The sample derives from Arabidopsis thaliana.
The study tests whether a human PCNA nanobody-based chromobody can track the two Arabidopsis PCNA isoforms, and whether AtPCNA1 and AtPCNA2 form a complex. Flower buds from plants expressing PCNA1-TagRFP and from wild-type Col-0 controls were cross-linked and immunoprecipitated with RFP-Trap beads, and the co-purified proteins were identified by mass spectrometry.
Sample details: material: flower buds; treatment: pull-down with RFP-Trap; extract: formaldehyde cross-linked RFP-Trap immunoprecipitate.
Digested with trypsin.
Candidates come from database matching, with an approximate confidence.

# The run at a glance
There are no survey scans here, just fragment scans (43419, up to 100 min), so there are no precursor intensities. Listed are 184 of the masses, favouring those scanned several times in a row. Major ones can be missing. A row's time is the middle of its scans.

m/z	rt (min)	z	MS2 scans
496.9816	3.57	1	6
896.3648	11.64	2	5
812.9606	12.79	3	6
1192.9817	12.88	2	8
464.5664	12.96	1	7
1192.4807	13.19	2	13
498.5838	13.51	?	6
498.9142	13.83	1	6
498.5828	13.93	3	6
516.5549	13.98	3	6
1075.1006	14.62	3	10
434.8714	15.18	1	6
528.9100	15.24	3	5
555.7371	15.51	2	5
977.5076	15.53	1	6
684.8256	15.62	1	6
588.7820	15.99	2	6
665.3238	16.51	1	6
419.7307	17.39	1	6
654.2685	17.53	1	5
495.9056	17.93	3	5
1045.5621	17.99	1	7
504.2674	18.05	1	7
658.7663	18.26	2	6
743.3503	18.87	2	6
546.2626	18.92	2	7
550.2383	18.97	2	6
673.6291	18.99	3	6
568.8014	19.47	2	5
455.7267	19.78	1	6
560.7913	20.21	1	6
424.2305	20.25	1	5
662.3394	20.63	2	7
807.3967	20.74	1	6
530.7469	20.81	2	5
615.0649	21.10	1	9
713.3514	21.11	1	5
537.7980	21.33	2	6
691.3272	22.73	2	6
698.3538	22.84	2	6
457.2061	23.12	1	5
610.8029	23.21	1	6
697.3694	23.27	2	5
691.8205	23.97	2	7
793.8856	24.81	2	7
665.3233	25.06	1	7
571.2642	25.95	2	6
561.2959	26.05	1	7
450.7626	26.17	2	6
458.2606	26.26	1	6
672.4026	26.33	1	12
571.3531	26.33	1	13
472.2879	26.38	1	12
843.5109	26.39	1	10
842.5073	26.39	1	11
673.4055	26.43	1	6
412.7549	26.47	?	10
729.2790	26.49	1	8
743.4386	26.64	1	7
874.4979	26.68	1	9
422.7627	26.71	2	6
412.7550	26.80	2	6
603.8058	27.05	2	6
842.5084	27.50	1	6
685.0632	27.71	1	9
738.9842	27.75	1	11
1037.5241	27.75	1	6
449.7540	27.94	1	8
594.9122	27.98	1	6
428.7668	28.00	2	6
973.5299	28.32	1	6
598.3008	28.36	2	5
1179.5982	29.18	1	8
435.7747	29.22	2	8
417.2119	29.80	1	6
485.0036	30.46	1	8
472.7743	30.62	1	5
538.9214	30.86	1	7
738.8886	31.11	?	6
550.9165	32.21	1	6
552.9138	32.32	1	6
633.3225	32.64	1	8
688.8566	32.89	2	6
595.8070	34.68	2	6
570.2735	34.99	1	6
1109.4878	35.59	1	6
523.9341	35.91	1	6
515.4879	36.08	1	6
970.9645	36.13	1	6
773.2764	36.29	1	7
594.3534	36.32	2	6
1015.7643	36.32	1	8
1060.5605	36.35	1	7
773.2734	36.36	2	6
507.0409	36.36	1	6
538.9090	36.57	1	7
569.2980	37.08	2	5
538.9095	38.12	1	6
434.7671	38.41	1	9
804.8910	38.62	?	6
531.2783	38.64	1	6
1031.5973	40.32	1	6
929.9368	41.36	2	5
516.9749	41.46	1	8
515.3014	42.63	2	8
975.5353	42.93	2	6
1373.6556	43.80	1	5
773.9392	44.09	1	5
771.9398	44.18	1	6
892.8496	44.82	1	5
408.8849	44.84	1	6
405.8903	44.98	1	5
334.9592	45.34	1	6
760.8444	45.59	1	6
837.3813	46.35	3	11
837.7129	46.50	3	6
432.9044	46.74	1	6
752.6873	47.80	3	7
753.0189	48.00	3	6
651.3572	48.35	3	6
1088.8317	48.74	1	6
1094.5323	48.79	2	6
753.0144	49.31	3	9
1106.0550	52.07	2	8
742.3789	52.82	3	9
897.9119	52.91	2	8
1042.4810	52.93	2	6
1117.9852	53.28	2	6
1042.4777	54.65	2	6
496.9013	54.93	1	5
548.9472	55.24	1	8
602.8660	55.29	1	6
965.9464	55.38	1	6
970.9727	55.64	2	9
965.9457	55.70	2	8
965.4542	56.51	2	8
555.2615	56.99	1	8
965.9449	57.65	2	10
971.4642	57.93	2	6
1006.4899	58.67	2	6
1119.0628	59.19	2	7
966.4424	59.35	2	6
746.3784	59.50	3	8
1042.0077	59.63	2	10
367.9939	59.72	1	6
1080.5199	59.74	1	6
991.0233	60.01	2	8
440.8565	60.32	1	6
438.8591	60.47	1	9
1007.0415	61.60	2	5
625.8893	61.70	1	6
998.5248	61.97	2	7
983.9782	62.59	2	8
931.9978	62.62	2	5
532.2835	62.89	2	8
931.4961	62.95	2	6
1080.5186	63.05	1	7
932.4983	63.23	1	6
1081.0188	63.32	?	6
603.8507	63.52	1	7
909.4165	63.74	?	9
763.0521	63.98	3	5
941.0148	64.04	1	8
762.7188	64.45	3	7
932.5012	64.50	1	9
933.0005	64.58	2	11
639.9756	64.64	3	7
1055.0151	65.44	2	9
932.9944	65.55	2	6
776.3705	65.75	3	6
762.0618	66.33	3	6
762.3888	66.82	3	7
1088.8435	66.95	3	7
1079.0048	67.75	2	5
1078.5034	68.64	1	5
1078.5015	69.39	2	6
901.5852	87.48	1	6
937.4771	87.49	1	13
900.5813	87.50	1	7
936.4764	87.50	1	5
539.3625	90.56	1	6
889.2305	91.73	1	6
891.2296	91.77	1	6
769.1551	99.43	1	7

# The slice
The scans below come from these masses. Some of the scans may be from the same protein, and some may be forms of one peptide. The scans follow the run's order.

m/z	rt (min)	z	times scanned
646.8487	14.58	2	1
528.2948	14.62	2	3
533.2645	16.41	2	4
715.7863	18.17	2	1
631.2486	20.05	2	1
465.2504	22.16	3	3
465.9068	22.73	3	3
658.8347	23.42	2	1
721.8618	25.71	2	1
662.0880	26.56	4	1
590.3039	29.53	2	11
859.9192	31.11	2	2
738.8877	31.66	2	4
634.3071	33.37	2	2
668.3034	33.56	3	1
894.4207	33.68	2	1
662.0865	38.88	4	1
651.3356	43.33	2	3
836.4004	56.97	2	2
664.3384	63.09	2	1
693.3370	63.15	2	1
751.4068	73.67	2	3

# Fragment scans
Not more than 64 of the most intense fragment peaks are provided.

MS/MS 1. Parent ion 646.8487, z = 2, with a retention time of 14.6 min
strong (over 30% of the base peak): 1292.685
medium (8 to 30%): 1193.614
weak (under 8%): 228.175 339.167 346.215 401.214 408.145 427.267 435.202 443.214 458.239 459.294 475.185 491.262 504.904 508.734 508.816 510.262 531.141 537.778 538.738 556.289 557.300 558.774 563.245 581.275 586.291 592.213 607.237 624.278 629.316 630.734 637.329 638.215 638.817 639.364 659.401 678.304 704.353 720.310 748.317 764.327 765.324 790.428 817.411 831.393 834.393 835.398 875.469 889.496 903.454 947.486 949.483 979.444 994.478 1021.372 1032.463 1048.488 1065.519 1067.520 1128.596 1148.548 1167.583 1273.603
Labelled peaks: 346.215 (y3 +AQK); 459.294 (y4 +I); 994.478 (y8); 1065.519 (y9 +A); 1193.614 (y10 +K); 228.175 (b2 +VK); 427.267 (b4 +AQ); 834.393 (b7 +YED); 947.486 (b8 +I); 557.300 (y5-17); 1048.488 (y9-17); 1292.685 (precursor)
Match: VKAQYEDIAQK
Posterior probability: 0.70
Not ruled out: another sequence or form (confidence 0.30)

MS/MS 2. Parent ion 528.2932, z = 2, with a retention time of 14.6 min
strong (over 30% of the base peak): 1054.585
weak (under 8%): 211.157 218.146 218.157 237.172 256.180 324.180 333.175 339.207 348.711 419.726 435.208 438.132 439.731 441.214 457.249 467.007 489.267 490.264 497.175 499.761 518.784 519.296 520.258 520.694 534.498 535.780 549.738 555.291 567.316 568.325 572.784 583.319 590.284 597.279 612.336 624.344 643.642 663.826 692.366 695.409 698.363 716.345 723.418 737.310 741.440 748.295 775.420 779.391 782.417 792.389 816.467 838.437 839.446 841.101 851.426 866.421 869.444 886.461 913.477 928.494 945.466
Labelled peaks: 218.146 (y2 +AK); 333.175 (y3 +N[Deamidated]); 489.267 (y5 +GV); 256.180 (b2 +RV); 567.316 (b5 +VPD); 624.344 (b6 +G); 723.418 (b7 +V); 838.437 (b8 +N[Deamidated]); 419.726 (b8^2); 782.417 (y8-18); 519.296 (precursor-18^2)
Match: RVVPDGVN[Deamidated]AK
Posterior probability: 0.25
Not ruled out: another sequence or form (confidence 0.75)

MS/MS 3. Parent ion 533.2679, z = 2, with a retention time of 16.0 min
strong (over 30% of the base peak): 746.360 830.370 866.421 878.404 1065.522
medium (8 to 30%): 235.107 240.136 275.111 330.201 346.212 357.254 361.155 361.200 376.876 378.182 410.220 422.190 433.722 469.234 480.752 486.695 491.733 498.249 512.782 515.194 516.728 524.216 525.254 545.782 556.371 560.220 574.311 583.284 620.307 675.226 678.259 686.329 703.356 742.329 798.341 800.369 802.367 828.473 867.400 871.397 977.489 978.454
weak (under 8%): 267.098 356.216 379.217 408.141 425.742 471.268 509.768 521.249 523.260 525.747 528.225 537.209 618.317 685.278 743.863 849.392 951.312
Labelled peaks: 346.212 (y3 +AQK); 574.311 (y5 +DI); 703.356 (y6 +E); 866.421 (y7 +Y); 433.722 (y7^2); 686.329 (y6-17); 849.392 (y7-17); 1065.522 (precursor)
Match: AQYEDIAQK
Posterior probability: 0.95

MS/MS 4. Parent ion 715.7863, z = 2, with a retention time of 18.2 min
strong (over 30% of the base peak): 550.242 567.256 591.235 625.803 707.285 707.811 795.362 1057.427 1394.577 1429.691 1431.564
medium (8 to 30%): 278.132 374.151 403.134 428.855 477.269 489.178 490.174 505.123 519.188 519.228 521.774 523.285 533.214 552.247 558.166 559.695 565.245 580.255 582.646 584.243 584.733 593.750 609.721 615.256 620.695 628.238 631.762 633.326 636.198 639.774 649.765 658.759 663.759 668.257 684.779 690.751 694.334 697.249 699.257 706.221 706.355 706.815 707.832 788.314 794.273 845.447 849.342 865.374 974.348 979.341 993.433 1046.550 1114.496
Labelled peaks: 567.256 (y4); 795.362 (y6 +VE); 1057.427 (y8 +DM[Oxidation]); 658.759 (y10^2 +MQ); 374.151 (b3 +NMQ); 489.178 (b4 +D); 979.341 (b8); 649.765 (b10^2 +YR); 993.433 (y8-64); 584.243 (y9-18^2); 584.733 (y9-17^2); 707.285 (precursor-17^2)
Match: NMQDM[Oxidation]VEDYRN
Posterior probability: 0.99

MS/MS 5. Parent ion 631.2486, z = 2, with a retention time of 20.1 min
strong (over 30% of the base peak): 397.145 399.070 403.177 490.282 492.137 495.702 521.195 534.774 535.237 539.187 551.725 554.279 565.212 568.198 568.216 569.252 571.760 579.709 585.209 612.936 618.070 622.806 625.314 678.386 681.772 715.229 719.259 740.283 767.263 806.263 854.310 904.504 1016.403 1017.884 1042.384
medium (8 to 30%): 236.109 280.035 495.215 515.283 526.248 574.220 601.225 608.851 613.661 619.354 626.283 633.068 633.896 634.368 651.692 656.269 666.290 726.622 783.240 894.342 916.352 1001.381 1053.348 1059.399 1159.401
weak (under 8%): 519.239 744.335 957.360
Labelled peaks: 495.215 (y6); 666.290 (y9 +GGG); 539.187 (b5); 767.263 (b9); 854.310 (b10 +S); 1001.381 (b11 +F)
Match: FSSC[Carbamidomethyl]GGGGGSFGAGG
Posterior probability: 0.75
Not ruled out: another sequence or form (confidence 0.25)

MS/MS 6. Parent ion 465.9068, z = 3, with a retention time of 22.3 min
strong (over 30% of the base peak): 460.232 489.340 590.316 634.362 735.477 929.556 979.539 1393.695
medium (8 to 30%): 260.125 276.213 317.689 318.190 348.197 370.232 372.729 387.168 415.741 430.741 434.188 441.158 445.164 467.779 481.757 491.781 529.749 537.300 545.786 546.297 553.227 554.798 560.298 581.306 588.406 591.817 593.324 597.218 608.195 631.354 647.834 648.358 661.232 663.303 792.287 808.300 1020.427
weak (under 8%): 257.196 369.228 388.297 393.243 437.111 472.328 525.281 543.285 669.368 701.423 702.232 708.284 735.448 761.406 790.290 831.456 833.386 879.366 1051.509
Labelled peaks: 489.340 (y4); 588.406 (y5 +V); 735.477 (y6 +F); 979.539 (y8 +N[Deamidated]E); 554.798 (y9^2 +E); 590.316 (y10^2 +A); 647.834 (y11^2 +N[Deamidated]); 661.232 (b6); 808.300 (b7 +F); 257.196 (y2-18); 581.306 (y10-18^2); 790.290 (b7-18); 260.125 (a3); 460.232 (precursor-17^3)
Match: TN[Deamidated]AEN[Deamidated]EFVTIKK
Posterior probability: 0.99

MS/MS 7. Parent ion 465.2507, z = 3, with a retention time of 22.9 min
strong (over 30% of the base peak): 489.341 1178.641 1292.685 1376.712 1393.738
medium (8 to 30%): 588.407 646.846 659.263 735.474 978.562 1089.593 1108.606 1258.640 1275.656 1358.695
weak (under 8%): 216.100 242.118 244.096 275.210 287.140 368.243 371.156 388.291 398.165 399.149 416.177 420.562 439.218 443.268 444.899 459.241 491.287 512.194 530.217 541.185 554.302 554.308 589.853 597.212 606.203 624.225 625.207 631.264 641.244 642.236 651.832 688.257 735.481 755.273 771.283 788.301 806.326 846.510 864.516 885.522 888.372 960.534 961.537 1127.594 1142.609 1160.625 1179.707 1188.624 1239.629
Compared with scan 6, the neutral mass is about 1.97 Da lighter. Shared peaks include scan 6's y4, y5 and y6. Shifted by that mass, divided by the ion's charge: scan 6's b6 to 659.263, b7 to 806.326, y11^2 to 646.846.
Labelled peaks: 275.210 (y2 +KK); 388.291 (y3 +I); 489.341 (y4 +T); 588.407 (y5 +V); 735.474 (y6 +F); 368.243 (y6^2); 864.516 (y7 +E); 978.562 (y8 +N); 554.308 (y9^2 +E); 1178.641 (y10 +A); 1292.685 (y11 +N); 646.846 (y11^2); 216.100 (b2 +TN); 287.140 (b3 +A); 416.177 (b4 +E); 530.217 (b5 +N); 659.263 (b6 +E); 806.326 (b7 +F); 846.510 (y7-18); 960.534 (y8-18); 961.537 (y8-17); 1089.593 (y9-18); 1160.625 (y10-18); 1275.656 (y11-17); 398.165 (b4-18); 399.149 (b4-17); 641.244 (b6-18); 642.236 (b6-17); 888.372 (b8-17); 631.264 (a6); 459.241 (precursor-18^3); 1393.738 (precursor)
Match: TNAENEFVTIKK
Posterior probability: 0.99

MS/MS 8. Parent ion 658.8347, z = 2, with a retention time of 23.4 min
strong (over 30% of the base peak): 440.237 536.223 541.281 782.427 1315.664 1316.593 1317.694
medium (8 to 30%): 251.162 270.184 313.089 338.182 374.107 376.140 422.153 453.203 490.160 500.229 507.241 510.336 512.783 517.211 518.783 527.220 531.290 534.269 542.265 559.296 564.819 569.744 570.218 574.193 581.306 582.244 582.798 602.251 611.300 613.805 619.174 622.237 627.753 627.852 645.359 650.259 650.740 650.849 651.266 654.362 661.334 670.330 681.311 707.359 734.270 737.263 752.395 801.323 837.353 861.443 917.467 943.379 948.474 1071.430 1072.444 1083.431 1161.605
Labelled peaks: 440.237 (y4); 541.281 (y5 +T); 654.362 (y6 +I); 782.427 (y7 +Q); 512.783 (y9^2 +EL); 422.153 (b3 +YEE); 948.474 (b8); 1161.605 (b10 +GR); 581.306 (b10^2)
Match: YEELQITAGRH
Posterior probability: 0.99

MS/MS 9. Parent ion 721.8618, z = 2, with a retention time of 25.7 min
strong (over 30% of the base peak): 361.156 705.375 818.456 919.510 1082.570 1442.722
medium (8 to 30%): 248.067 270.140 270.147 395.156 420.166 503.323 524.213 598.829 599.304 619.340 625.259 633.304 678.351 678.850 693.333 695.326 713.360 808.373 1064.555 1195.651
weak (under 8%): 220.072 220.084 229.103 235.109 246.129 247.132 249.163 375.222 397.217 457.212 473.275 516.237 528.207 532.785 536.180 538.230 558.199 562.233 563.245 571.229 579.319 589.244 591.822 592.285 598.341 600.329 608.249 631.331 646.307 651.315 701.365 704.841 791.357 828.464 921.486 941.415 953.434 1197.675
Labelled peaks: 503.323 (y4); 705.375 (y6 +SN[Deamidated]); 818.456 (y7 +I); 919.510 (y8 +T); 1082.570 (y9 +Y); 1195.651 (y10 +L); 598.341 (y10^2); 678.351 (y11^2 +C[Carbamidomethyl]); 248.067 (b2 +SC[Carbamidomethyl]); 361.156 (b3 +L); 524.213 (b4 +Y); 625.259 (b5 +T); 600.329 (y5-18); 1064.555 (y9-18); 532.785 (y9-18^2); 220.072 (a2); 713.360 (precursor-17^2); 1442.722 (precursor); 538.230 (int C[Carbamidomethyl]LYT); 678.850 (y11^2 M+1)
Match: SC[Carbamidomethyl]LYTISN[Deamidated]DIKK
Posterior probability: 0.95

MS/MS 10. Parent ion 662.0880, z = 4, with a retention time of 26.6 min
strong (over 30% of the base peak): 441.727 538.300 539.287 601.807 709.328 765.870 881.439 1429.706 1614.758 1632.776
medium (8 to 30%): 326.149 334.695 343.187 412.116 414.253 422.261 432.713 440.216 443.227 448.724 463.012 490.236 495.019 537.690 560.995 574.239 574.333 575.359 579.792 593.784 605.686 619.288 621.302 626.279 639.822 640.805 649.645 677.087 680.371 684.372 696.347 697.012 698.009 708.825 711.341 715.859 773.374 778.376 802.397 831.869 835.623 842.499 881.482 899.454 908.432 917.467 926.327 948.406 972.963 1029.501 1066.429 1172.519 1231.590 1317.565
Labelled peaks: 715.859 (y13^2); 773.374 (y14^2 +D); 1632.776 (y15 +S); 697.012 (y19^3); 579.792 (y21^4 +NL); 443.227 (b4); 684.372 (b6 +LQ); 899.454 (b8 +QS); 1614.758 (y15-18); 908.432 (y17-17^2); 538.300 (b5-18); 539.287 (b5-17); 881.439 (b8-18)
Match: QISNLQQSISDAEQRGEN[Deamidated]ALKDAK selected as M+1
Posterior probability: 0.50
Not ruled out: another sequence or form (confidence 0.50)

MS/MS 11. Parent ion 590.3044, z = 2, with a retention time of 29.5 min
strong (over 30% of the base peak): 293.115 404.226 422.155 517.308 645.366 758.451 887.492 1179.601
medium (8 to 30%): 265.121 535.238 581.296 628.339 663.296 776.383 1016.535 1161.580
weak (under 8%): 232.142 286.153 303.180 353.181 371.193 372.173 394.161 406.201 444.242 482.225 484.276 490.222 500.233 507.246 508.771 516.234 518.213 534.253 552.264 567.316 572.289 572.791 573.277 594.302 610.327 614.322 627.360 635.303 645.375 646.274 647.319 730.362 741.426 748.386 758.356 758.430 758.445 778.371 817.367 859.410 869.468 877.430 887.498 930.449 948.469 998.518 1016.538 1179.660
Relative to scan 8, this peptide measures about 137.06 Da lighter. The peaks in common include that scan's b3 and b8. Shifted by that mass: scan 8's y4 to 303.180 (y3 here), y5 to 404.226 (y4 here), y6 to 517.308 (y5 here), y7 to 645.366 (y6 here).
Labelled peaks: 232.142 (y2 +GR); 303.180 (y3 +A); 404.226 (y4 +T); 517.308 (y5 +I); 645.366 (y6 +Q); 758.451 (y7 +L); 887.492 (y8 +E); 1016.538 (y9 +E); 508.771 (y9^2); 293.115 (b2 +YE); 422.155 (b3 +E); 535.238 (b4 +L); 663.296 (b5 +Q); 776.383 (b6 +I); 877.430 (b7 +T); 948.469 (b8 +A); 286.153 (y3-17); 627.360 (y6-18); 628.339 (y6-17); 741.426 (y7-17); 998.518 (y9-18); 646.274 (b5-17); 859.410 (b7-18); 930.449 (b8-18); 265.121 (a2); 394.161 (a3); 507.246 (a4); 635.303 (a5); 748.386 (a6); 581.296 (precursor-18^2); 1179.601 (precursor); 353.181 (int ELQ-18); 371.193 (int ELQ); 484.276 (int ELQI); 500.233 (int EELQ)
Match: YEELQITAGR
Posterior probability: 0.99

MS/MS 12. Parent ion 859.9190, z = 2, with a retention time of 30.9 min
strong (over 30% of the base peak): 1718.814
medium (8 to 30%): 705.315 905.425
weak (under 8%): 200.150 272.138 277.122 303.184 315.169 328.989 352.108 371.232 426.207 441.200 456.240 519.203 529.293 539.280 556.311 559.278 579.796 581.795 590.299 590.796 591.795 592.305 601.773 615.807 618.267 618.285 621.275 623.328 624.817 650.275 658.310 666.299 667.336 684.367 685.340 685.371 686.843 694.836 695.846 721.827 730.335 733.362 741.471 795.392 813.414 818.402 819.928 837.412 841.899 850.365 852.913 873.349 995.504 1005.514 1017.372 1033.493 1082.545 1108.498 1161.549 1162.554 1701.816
Labelled peaks: 618.285 (y5); 705.315 (y6 +S); 818.402 (y7 +I); 905.425 (y8 +S); 1033.493 (y9 +Q); 1162.554 (y10 +Q[Deamidated]); 795.392 (y14^2); 556.311 (b5); 813.414 (b7 +Q[Deamidated]Q); 730.335 (y13-17^2); 539.280 (b5-17); 667.336 (b6-18); 995.504 (b9-18); 1082.545 (b10-18); 315.169 (int ISN)
Match: QISNLQ[Deamidated]QSISDAEQR selected as M+1
Posterior probability: 0.45
Not ruled out: Q[Deamidated]ISNLQQSISDAEQR selected as M+1 (confidence 0.40)

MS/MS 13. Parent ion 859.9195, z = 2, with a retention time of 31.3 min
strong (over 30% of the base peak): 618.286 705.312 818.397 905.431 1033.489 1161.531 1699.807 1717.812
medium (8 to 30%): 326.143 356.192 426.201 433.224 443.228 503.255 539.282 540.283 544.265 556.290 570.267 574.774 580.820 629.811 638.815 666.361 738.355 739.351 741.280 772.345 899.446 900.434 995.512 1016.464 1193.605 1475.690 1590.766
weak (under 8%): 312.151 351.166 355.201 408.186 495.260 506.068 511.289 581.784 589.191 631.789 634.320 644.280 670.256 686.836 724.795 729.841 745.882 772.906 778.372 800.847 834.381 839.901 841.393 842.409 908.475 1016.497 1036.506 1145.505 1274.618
Labelled peaks: 503.255 (y4); 618.286 (y5 +D); 705.312 (y6 +S); 818.397 (y7 +I); 905.431 (y8 +S); 1033.489 (y9 +Q); 443.228 (b4); 900.434 (b8); 1016.464 (y9-17); 1145.505 (y10-17); 729.841 (y13-18^2); 312.151 (b3-17); 426.201 (b4-17); 539.282 (b5-17); 995.512 (b9-18); 540.283 (b5-17 M+1)
Match: QISNLQ[Deamidated]QSISDAEQR selected as M+1
Posterior probability: 0.80
Not ruled out: QISNLQQ[Deamidated]SISDAEQR selected as M+1 (confidence 0.10)

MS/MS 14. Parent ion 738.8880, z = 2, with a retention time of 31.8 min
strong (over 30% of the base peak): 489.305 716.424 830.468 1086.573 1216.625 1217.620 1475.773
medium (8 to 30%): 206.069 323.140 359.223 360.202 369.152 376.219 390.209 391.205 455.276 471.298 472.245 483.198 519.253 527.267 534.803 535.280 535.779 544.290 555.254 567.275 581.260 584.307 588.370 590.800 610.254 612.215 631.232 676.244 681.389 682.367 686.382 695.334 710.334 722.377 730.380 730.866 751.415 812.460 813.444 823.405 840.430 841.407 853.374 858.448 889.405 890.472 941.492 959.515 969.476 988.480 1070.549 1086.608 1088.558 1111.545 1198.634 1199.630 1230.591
Labelled peaks: 376.219 (y3 +QTK); 489.305 (y4 +L); 588.370 (y5 +V); 716.424 (y6 +Q); 830.468 (y7 +N); 959.515 (y8 +Q[Deamidated]); 544.290 (y9^2 +Q); 1216.625 (y10 +E); 390.209 (b3 +FLE); 889.405 (b7); 988.480 (b8 +V); 471.298 (y4-18); 812.460 (y7-18); 813.444 (y7-17); 941.492 (y8-18); 1070.549 (y9-17); 535.280 (y9-18^2); 535.779 (y9-17^2); 730.380 (precursor-17^2); 1217.620 (y10 M+1)
Match: FLEQQ[Deamidated]NQVLQTK
Posterior probability: 0.98

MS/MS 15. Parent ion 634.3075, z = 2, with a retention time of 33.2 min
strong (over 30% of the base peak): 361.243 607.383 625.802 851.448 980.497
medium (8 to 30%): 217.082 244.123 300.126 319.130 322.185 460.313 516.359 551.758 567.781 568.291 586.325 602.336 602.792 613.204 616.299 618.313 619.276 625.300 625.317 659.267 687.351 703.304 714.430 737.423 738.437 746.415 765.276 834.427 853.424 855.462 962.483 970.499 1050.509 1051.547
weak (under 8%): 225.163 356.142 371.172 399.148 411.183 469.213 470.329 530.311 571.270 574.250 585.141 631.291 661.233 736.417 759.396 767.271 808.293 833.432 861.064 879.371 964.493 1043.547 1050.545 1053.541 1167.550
Relative to scan 6, the neutral mass is about 128.10 Da lighter. Shared peaks include that scan's b6 and b7. Moved by the same mass: that scan's y4 to 361.243 (y3 here), y5 to 460.313 (y4 here), y6 to 607.383 (y5 here), y8 to 851.448 (y7 here).
Labelled peaks: 361.243 (y3 +TIK); 460.313 (y4 +V); 607.383 (y5 +F); 736.417 (y6 +E); 851.448 (y7 +N[Deamidated]); 980.497 (y8 +E); 1051.547 (y9 +A); 217.082 (b2 +TN[Deamidated]); 661.233 (b6); 808.293 (b7 +F); 833.432 (y7-18); 834.427 (y7-17); 962.483 (y8-18); 399.148 (b4-18); 625.300 (precursor-18^2); 625.802 (precursor-17^2)
Match: TN[Deamidated]AEN[Deamidated]EFVTIK
Posterior probability: 0.95

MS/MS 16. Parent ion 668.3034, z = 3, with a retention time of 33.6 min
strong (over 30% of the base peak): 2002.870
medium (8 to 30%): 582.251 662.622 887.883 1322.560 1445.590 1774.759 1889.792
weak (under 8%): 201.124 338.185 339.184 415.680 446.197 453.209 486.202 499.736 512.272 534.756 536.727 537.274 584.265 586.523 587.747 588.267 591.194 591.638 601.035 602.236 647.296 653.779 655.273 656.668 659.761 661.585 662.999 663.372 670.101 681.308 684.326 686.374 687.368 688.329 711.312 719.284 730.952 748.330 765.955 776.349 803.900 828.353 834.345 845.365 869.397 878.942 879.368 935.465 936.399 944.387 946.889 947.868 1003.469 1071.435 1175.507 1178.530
Labelled peaks: 338.185 (y2 +YR); 453.209 (y3 +D); 582.251 (y4 +E); 681.308 (y5 +V); 828.353 (y6 +M[Oxidation]); 1071.435 (y8 +QD); 1445.590 (y11 +KN[Deamidated]M); 1774.759 (y14 +SEL); 887.883 (y14^2); 1889.792 (y15 +D); 686.374 (b6); 1175.507 (b10); 588.267 (b10^2); 1322.560 (b11 +M[Oxidation]); 711.312 (b12^2 +V); 879.368 (y14-17^2); 936.399 (y15-18^2); 201.124 (a2); 662.622 (precursor-17^3); 2002.870 (precursor)
Match: LDSELKN[Deamidated]MQDM[Oxidation]VEDYR
Posterior probability: 0.65
Not ruled out: LDSELKNMQ[Deamidated]DM[Oxidation]VEDYR (confidence 0.10); another sequence or form (confidence 0.25)

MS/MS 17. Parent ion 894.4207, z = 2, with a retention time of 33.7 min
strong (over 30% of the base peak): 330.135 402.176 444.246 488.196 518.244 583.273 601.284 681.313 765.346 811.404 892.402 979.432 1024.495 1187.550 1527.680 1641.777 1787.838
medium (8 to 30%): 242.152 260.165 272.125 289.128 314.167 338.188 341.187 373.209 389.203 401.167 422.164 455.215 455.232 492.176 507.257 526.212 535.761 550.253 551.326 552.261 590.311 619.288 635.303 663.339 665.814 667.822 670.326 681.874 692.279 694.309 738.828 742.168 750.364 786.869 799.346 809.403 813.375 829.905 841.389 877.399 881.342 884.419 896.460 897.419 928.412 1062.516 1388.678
Labelled peaks: 260.165 (y2 +LQ); 389.203 (y3 +E); 518.244 (y4 +E); 681.313 (y5 +Y); 809.403 (y6 +K); 1024.495 (y8 +QS); 1187.550 (y9 +Y); 272.125 (b3 +AEA); 401.167 (b4 +E); 488.196 (b5 +S); 601.284 (b6 +L); 892.402 (b8 +YQ); 979.432 (b9 +S); 1641.777 (b14); 242.152 (y2-18); 583.273 (b6-18); 1787.838 (precursor); 507.257 (int YQSK); 550.253 (int KYEE)
Match: AEAESLYQSKYEELQ
Posterior probability: 0.99

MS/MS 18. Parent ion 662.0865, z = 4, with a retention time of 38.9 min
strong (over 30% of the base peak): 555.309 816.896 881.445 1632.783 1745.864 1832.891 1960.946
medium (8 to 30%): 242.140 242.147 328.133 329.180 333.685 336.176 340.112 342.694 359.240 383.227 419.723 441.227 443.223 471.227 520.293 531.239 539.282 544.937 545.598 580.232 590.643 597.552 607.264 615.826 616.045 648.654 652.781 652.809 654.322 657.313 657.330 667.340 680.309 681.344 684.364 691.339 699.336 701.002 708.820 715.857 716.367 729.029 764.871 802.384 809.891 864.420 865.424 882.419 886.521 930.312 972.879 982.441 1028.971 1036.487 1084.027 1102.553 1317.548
Labelled peaks: 615.826 (y11^2); 715.857 (y13^2 +AE); 1632.783 (y15 +SD); 816.896 (y15^2); 544.937 (y15^3); 1745.864 (y16 +I); 1832.891 (y17 +S); 1960.946 (y18 +Q); 654.322 (y18^3); 242.147 (b2 +QI); 329.180 (b3 +S); 443.223 (b4 +N); 684.364 (b6 +LQ); 764.871 (y14-17^2); 864.420 (y16-18^2); 1036.487 (y19-17^2); 539.282 (b5-17); 667.340 (b6-17); 881.445 (b8-18); 882.419 (b8-17); 1084.027 (b20-17^2); 657.330 (precursor-18^4)
Match: QISNLQQSISDAEQ[Deamidated]RGENALKDAK selected as M+1
Posterior probability: 0.90

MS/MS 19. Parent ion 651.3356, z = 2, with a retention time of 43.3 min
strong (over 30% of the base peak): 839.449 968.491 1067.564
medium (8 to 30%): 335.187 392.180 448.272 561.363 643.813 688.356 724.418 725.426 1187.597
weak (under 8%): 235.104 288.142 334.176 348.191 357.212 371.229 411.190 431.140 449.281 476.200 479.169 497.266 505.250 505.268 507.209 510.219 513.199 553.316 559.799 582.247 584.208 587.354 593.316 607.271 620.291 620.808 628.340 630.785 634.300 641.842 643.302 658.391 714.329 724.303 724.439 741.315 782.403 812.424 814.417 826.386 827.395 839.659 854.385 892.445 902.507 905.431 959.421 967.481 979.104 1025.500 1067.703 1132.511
Labelled peaks: 335.187 (y3 +TSK); 448.272 (y4 +I); 561.363 (y5 +L); 724.418 (y6 +Y); 839.449 (y7 +D); 968.491 (y8 +E); 1067.564 (y9 +V); 235.104 (b2 +AY); 334.176 (b3 +V); 741.315 (b6 +EDY); 854.385 (b7 +L); 967.481 (b8 +I); 392.180 (int YVE); 505.268 (int DYLI); 507.209 (int YVED)
Match: AYVEDYLITSK
Posterior probability: 0.99

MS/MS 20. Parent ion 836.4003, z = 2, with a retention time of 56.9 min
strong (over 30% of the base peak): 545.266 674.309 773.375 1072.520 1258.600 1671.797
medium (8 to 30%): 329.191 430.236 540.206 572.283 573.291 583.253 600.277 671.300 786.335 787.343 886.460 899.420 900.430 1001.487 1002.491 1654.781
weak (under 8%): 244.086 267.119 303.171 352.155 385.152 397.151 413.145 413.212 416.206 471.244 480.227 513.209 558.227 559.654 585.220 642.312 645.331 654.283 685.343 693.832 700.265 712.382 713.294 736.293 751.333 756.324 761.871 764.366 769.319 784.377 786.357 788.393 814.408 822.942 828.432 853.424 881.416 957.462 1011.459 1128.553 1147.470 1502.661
Labelled peaks: 329.191 (y3 +PGR); 430.236 (y4 +T); 545.266 (y5 +D); 674.309 (y6 +E); 773.375 (y7 +V); 886.460 (y8 +L); 1001.487 (y9 +D); 1072.520 (y10 +A); 1258.600 (y11 +W); 693.832 (y12^2 +Q); 600.277 (b5); 786.335 (b7 +AD); 899.420 (b8 +L); 413.212 (y4-17); 583.253 (b5-17); 654.283 (b6-17); 769.319 (b7-17); 881.416 (b8-18); 572.283 (a5); 1671.797 (precursor); 900.430 (b8 M+1); 1002.491 (y9 M+1)
Match: IGDQWADLVEDTPGR
Posterior probability: 0.99

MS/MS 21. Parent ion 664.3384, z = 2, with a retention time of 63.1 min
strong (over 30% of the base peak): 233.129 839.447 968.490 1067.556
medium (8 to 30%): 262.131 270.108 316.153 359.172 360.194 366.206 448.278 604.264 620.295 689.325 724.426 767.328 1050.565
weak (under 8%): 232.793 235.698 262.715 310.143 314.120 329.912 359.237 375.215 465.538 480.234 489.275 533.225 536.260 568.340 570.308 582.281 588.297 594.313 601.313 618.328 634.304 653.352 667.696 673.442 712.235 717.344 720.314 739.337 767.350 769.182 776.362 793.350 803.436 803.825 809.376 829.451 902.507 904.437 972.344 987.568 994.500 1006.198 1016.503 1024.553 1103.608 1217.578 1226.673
Against scan 19, the neutral mass is about 26.01 Da heavier. Shared peaks include scan 19's y4, y6, y7, y8 and y9. Moved by the same mass: that scan's b6 to 767.328.
Labelled peaks: 448.278 (y4); 724.426 (y6 +YL); 839.447 (y7 +D); 968.490 (y8 +E); 1067.556 (y9 +V); 360.194 (b3 +[Delta:H(2)C(2)]-AYV); 604.264 (b5 +ED); 767.328 (b6 +Y); 233.129 (a2); 739.337 (a6)
Match: [Delta:H(2)C(2)]-AYVEDYLITSK
Posterior probability: 0.85
Not ruled out: another sequence or form (confidence 0.15)

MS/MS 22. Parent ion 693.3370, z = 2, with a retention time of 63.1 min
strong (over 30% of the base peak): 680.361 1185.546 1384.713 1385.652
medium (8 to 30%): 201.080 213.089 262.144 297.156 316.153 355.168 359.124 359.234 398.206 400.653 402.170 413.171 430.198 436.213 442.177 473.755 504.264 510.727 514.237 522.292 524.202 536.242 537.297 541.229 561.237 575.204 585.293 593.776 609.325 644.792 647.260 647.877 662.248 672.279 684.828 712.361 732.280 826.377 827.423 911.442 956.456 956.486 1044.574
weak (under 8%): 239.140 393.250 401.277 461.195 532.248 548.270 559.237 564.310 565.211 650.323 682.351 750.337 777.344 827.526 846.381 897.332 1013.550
Labelled peaks: 262.144 (y2 +DK); 522.292 (y4 +FI); 609.325 (y5 +S); 680.361 (y6 +A); 827.423 (y7 +F); 956.486 (y8 +Q[Deamidated]); 1185.546 (y10 +N[Deamidated]N); 316.153 (b3 +SLN[Deamidated]); 430.198 (b4 +N); 559.237 (b5 +Q[Deamidated]); 777.344 (b7 +FA); 413.171 (b4-17); 541.229 (b5-18); 684.828 (precursor-17^2); 359.124 (int N[Deamidated]NQ[Deamidated])
Match: SLN[Deamidated]NQ[Deamidated]FASFIDK
Posterior probability: 0.70
Not ruled out: SLNN[Deamidated]Q[Deamidated]FASFIDK (confidence 0.25)

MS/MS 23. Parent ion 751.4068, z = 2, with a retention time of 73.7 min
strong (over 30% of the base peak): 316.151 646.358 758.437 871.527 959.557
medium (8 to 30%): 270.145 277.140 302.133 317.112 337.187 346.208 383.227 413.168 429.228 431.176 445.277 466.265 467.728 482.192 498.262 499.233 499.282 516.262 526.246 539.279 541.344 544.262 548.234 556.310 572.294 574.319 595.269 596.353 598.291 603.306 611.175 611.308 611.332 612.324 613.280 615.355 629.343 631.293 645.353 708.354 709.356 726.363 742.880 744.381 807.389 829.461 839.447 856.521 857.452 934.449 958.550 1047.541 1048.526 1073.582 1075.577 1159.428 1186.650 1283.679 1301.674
Labelled peaks: 346.208 (y3 +KAQ); 445.277 (y4 +V); 574.319 (y5 +E); 645.353 (y6 +A); 758.437 (y7 +I); 871.527 (y8 +I); 958.550 (y9 +S); 1073.582 (y10 +D); 1186.650 (y11 +L); 1301.674 (y12 +D); 316.151 (b3 +SLD); 429.228 (b4 +L); 544.262 (b5 +D); 631.293 (b6 +S); 744.381 (b7 +I); 857.452 (b8 +I); 556.310 (y5-18); 1283.679 (y12-18); 526.246 (b5-18); 613.280 (b6-18); 726.363 (b7-18); 839.447 (b8-18); 516.262 (a5); 829.461 (a8); 431.176 (int DLDS)
Match: SLDLDSIIAEVKAQ
Posterior probability: 0.99

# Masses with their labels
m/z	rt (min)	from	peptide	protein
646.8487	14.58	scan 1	VKAQYEDIAQK (uncertain)	KRT1 of Homo sapiens (or a close relative), a contaminant, if the peptide is right
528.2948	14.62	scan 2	RVVPDGVN[Deamidated]AK (only a guess)	RPL10A, if the peptide is right
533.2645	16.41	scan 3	AQYEDIAQK	KRT1 of Homo sapiens (or a close relative), a contaminant
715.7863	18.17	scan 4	NMQDM[Oxidation]VEDYRN	KRT1 of Homo sapiens (or a close relative), a contaminant
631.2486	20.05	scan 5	FSSC[Carbamidomethyl]GGGGGSFGAGG (uncertain)	KRT1 of Homo sapiens (or a close relative), a contaminant, if the peptide is right
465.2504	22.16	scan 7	TNAENEFVTIKK	KRT1 of Homo sapiens (or a close relative), a contaminant
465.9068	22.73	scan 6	TN[Deamidated]AEN[Deamidated]EFVTIKK	KRT1 of Homo sapiens (or a close relative), a contaminant
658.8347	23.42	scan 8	YEELQITAGRH	KRT1 of Homo sapiens (or a close relative), a contaminant
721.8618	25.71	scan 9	SC[Carbamidomethyl]LYTISN[Deamidated]DIKK	rpl20
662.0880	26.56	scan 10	QISNLQQSISDAEQRGEN[Deamidated]ALKDAK selected as M+1 (uncertain)	KRT1 of Homo sapiens (or a close relative), a contaminant, if the peptide is right
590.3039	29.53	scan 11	YEELQITAGR	KRT1 of Homo sapiens (or a close relative), a contaminant
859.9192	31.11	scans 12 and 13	QISNLQ[Deamidated]QSISDAEQR selected as M+1 (uncertain)	KRT1 of Homo sapiens (or a close relative), a contaminant
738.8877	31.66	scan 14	FLEQQ[Deamidated]NQVLQTK	KRT1 of Homo sapiens (or a close relative), a contaminant
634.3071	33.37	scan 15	TN[Deamidated]AEN[Deamidated]EFVTIK	KRT1 of Homo sapiens (or a close relative), a contaminant
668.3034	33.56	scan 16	LDSELKN[Deamidated]MQDM[Oxidation]VEDYR (uncertain)	KRT1 of Homo sapiens (or a close relative), a contaminant, if the peptide is right
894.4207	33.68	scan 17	AEAESLYQSKYEELQ	KRT1 of Homo sapiens (or a close relative), a contaminant
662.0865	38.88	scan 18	QISNLQQSISDAEQ[Deamidated]RGENALKDAK selected as M+1	KRT1 of Homo sapiens (or a close relative), a contaminant
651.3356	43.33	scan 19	AYVEDYLITSK	VSP1
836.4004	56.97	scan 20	IGDQWADLVEDTPGR	VSP1 (or a close relative)
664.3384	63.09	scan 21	[Delta:H(2)C(2)]-AYVEDYLITSK	VSP1
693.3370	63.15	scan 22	SLN[Deamidated]NQ[Deamidated]FASFIDK (site uncertain)	KRT1 of Homo sapiens (or a close relative), a contaminant
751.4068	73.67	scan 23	SLDLDSIIAEVKAQ	KRT1 of Homo sapiens (or a close relative), a contaminant

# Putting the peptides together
- Scans 3, 4, 6, 7, 8, 11, 12, 13, 14, 15, 17, 18, 22 and 23: 12 peptides of Keratin, type II cytoskeletal 1 (KRT1, P04264, Homo sapiens), a common contaminant. These scans cover residues 186-197, 200-211, 258-268, 278-289, 344-364, 367-387 and 418-441 of its 644 residues. Scans 1, 5, 10 and 16 may belong here too.
- Scans 19, 20 and 21: 2 peptides of Vegetative storage protein 1 (VSP1, O49195). These scans cover residues 81-91 and 243-257 of its 270 residues. 1 of the peptides could also come from a close relative.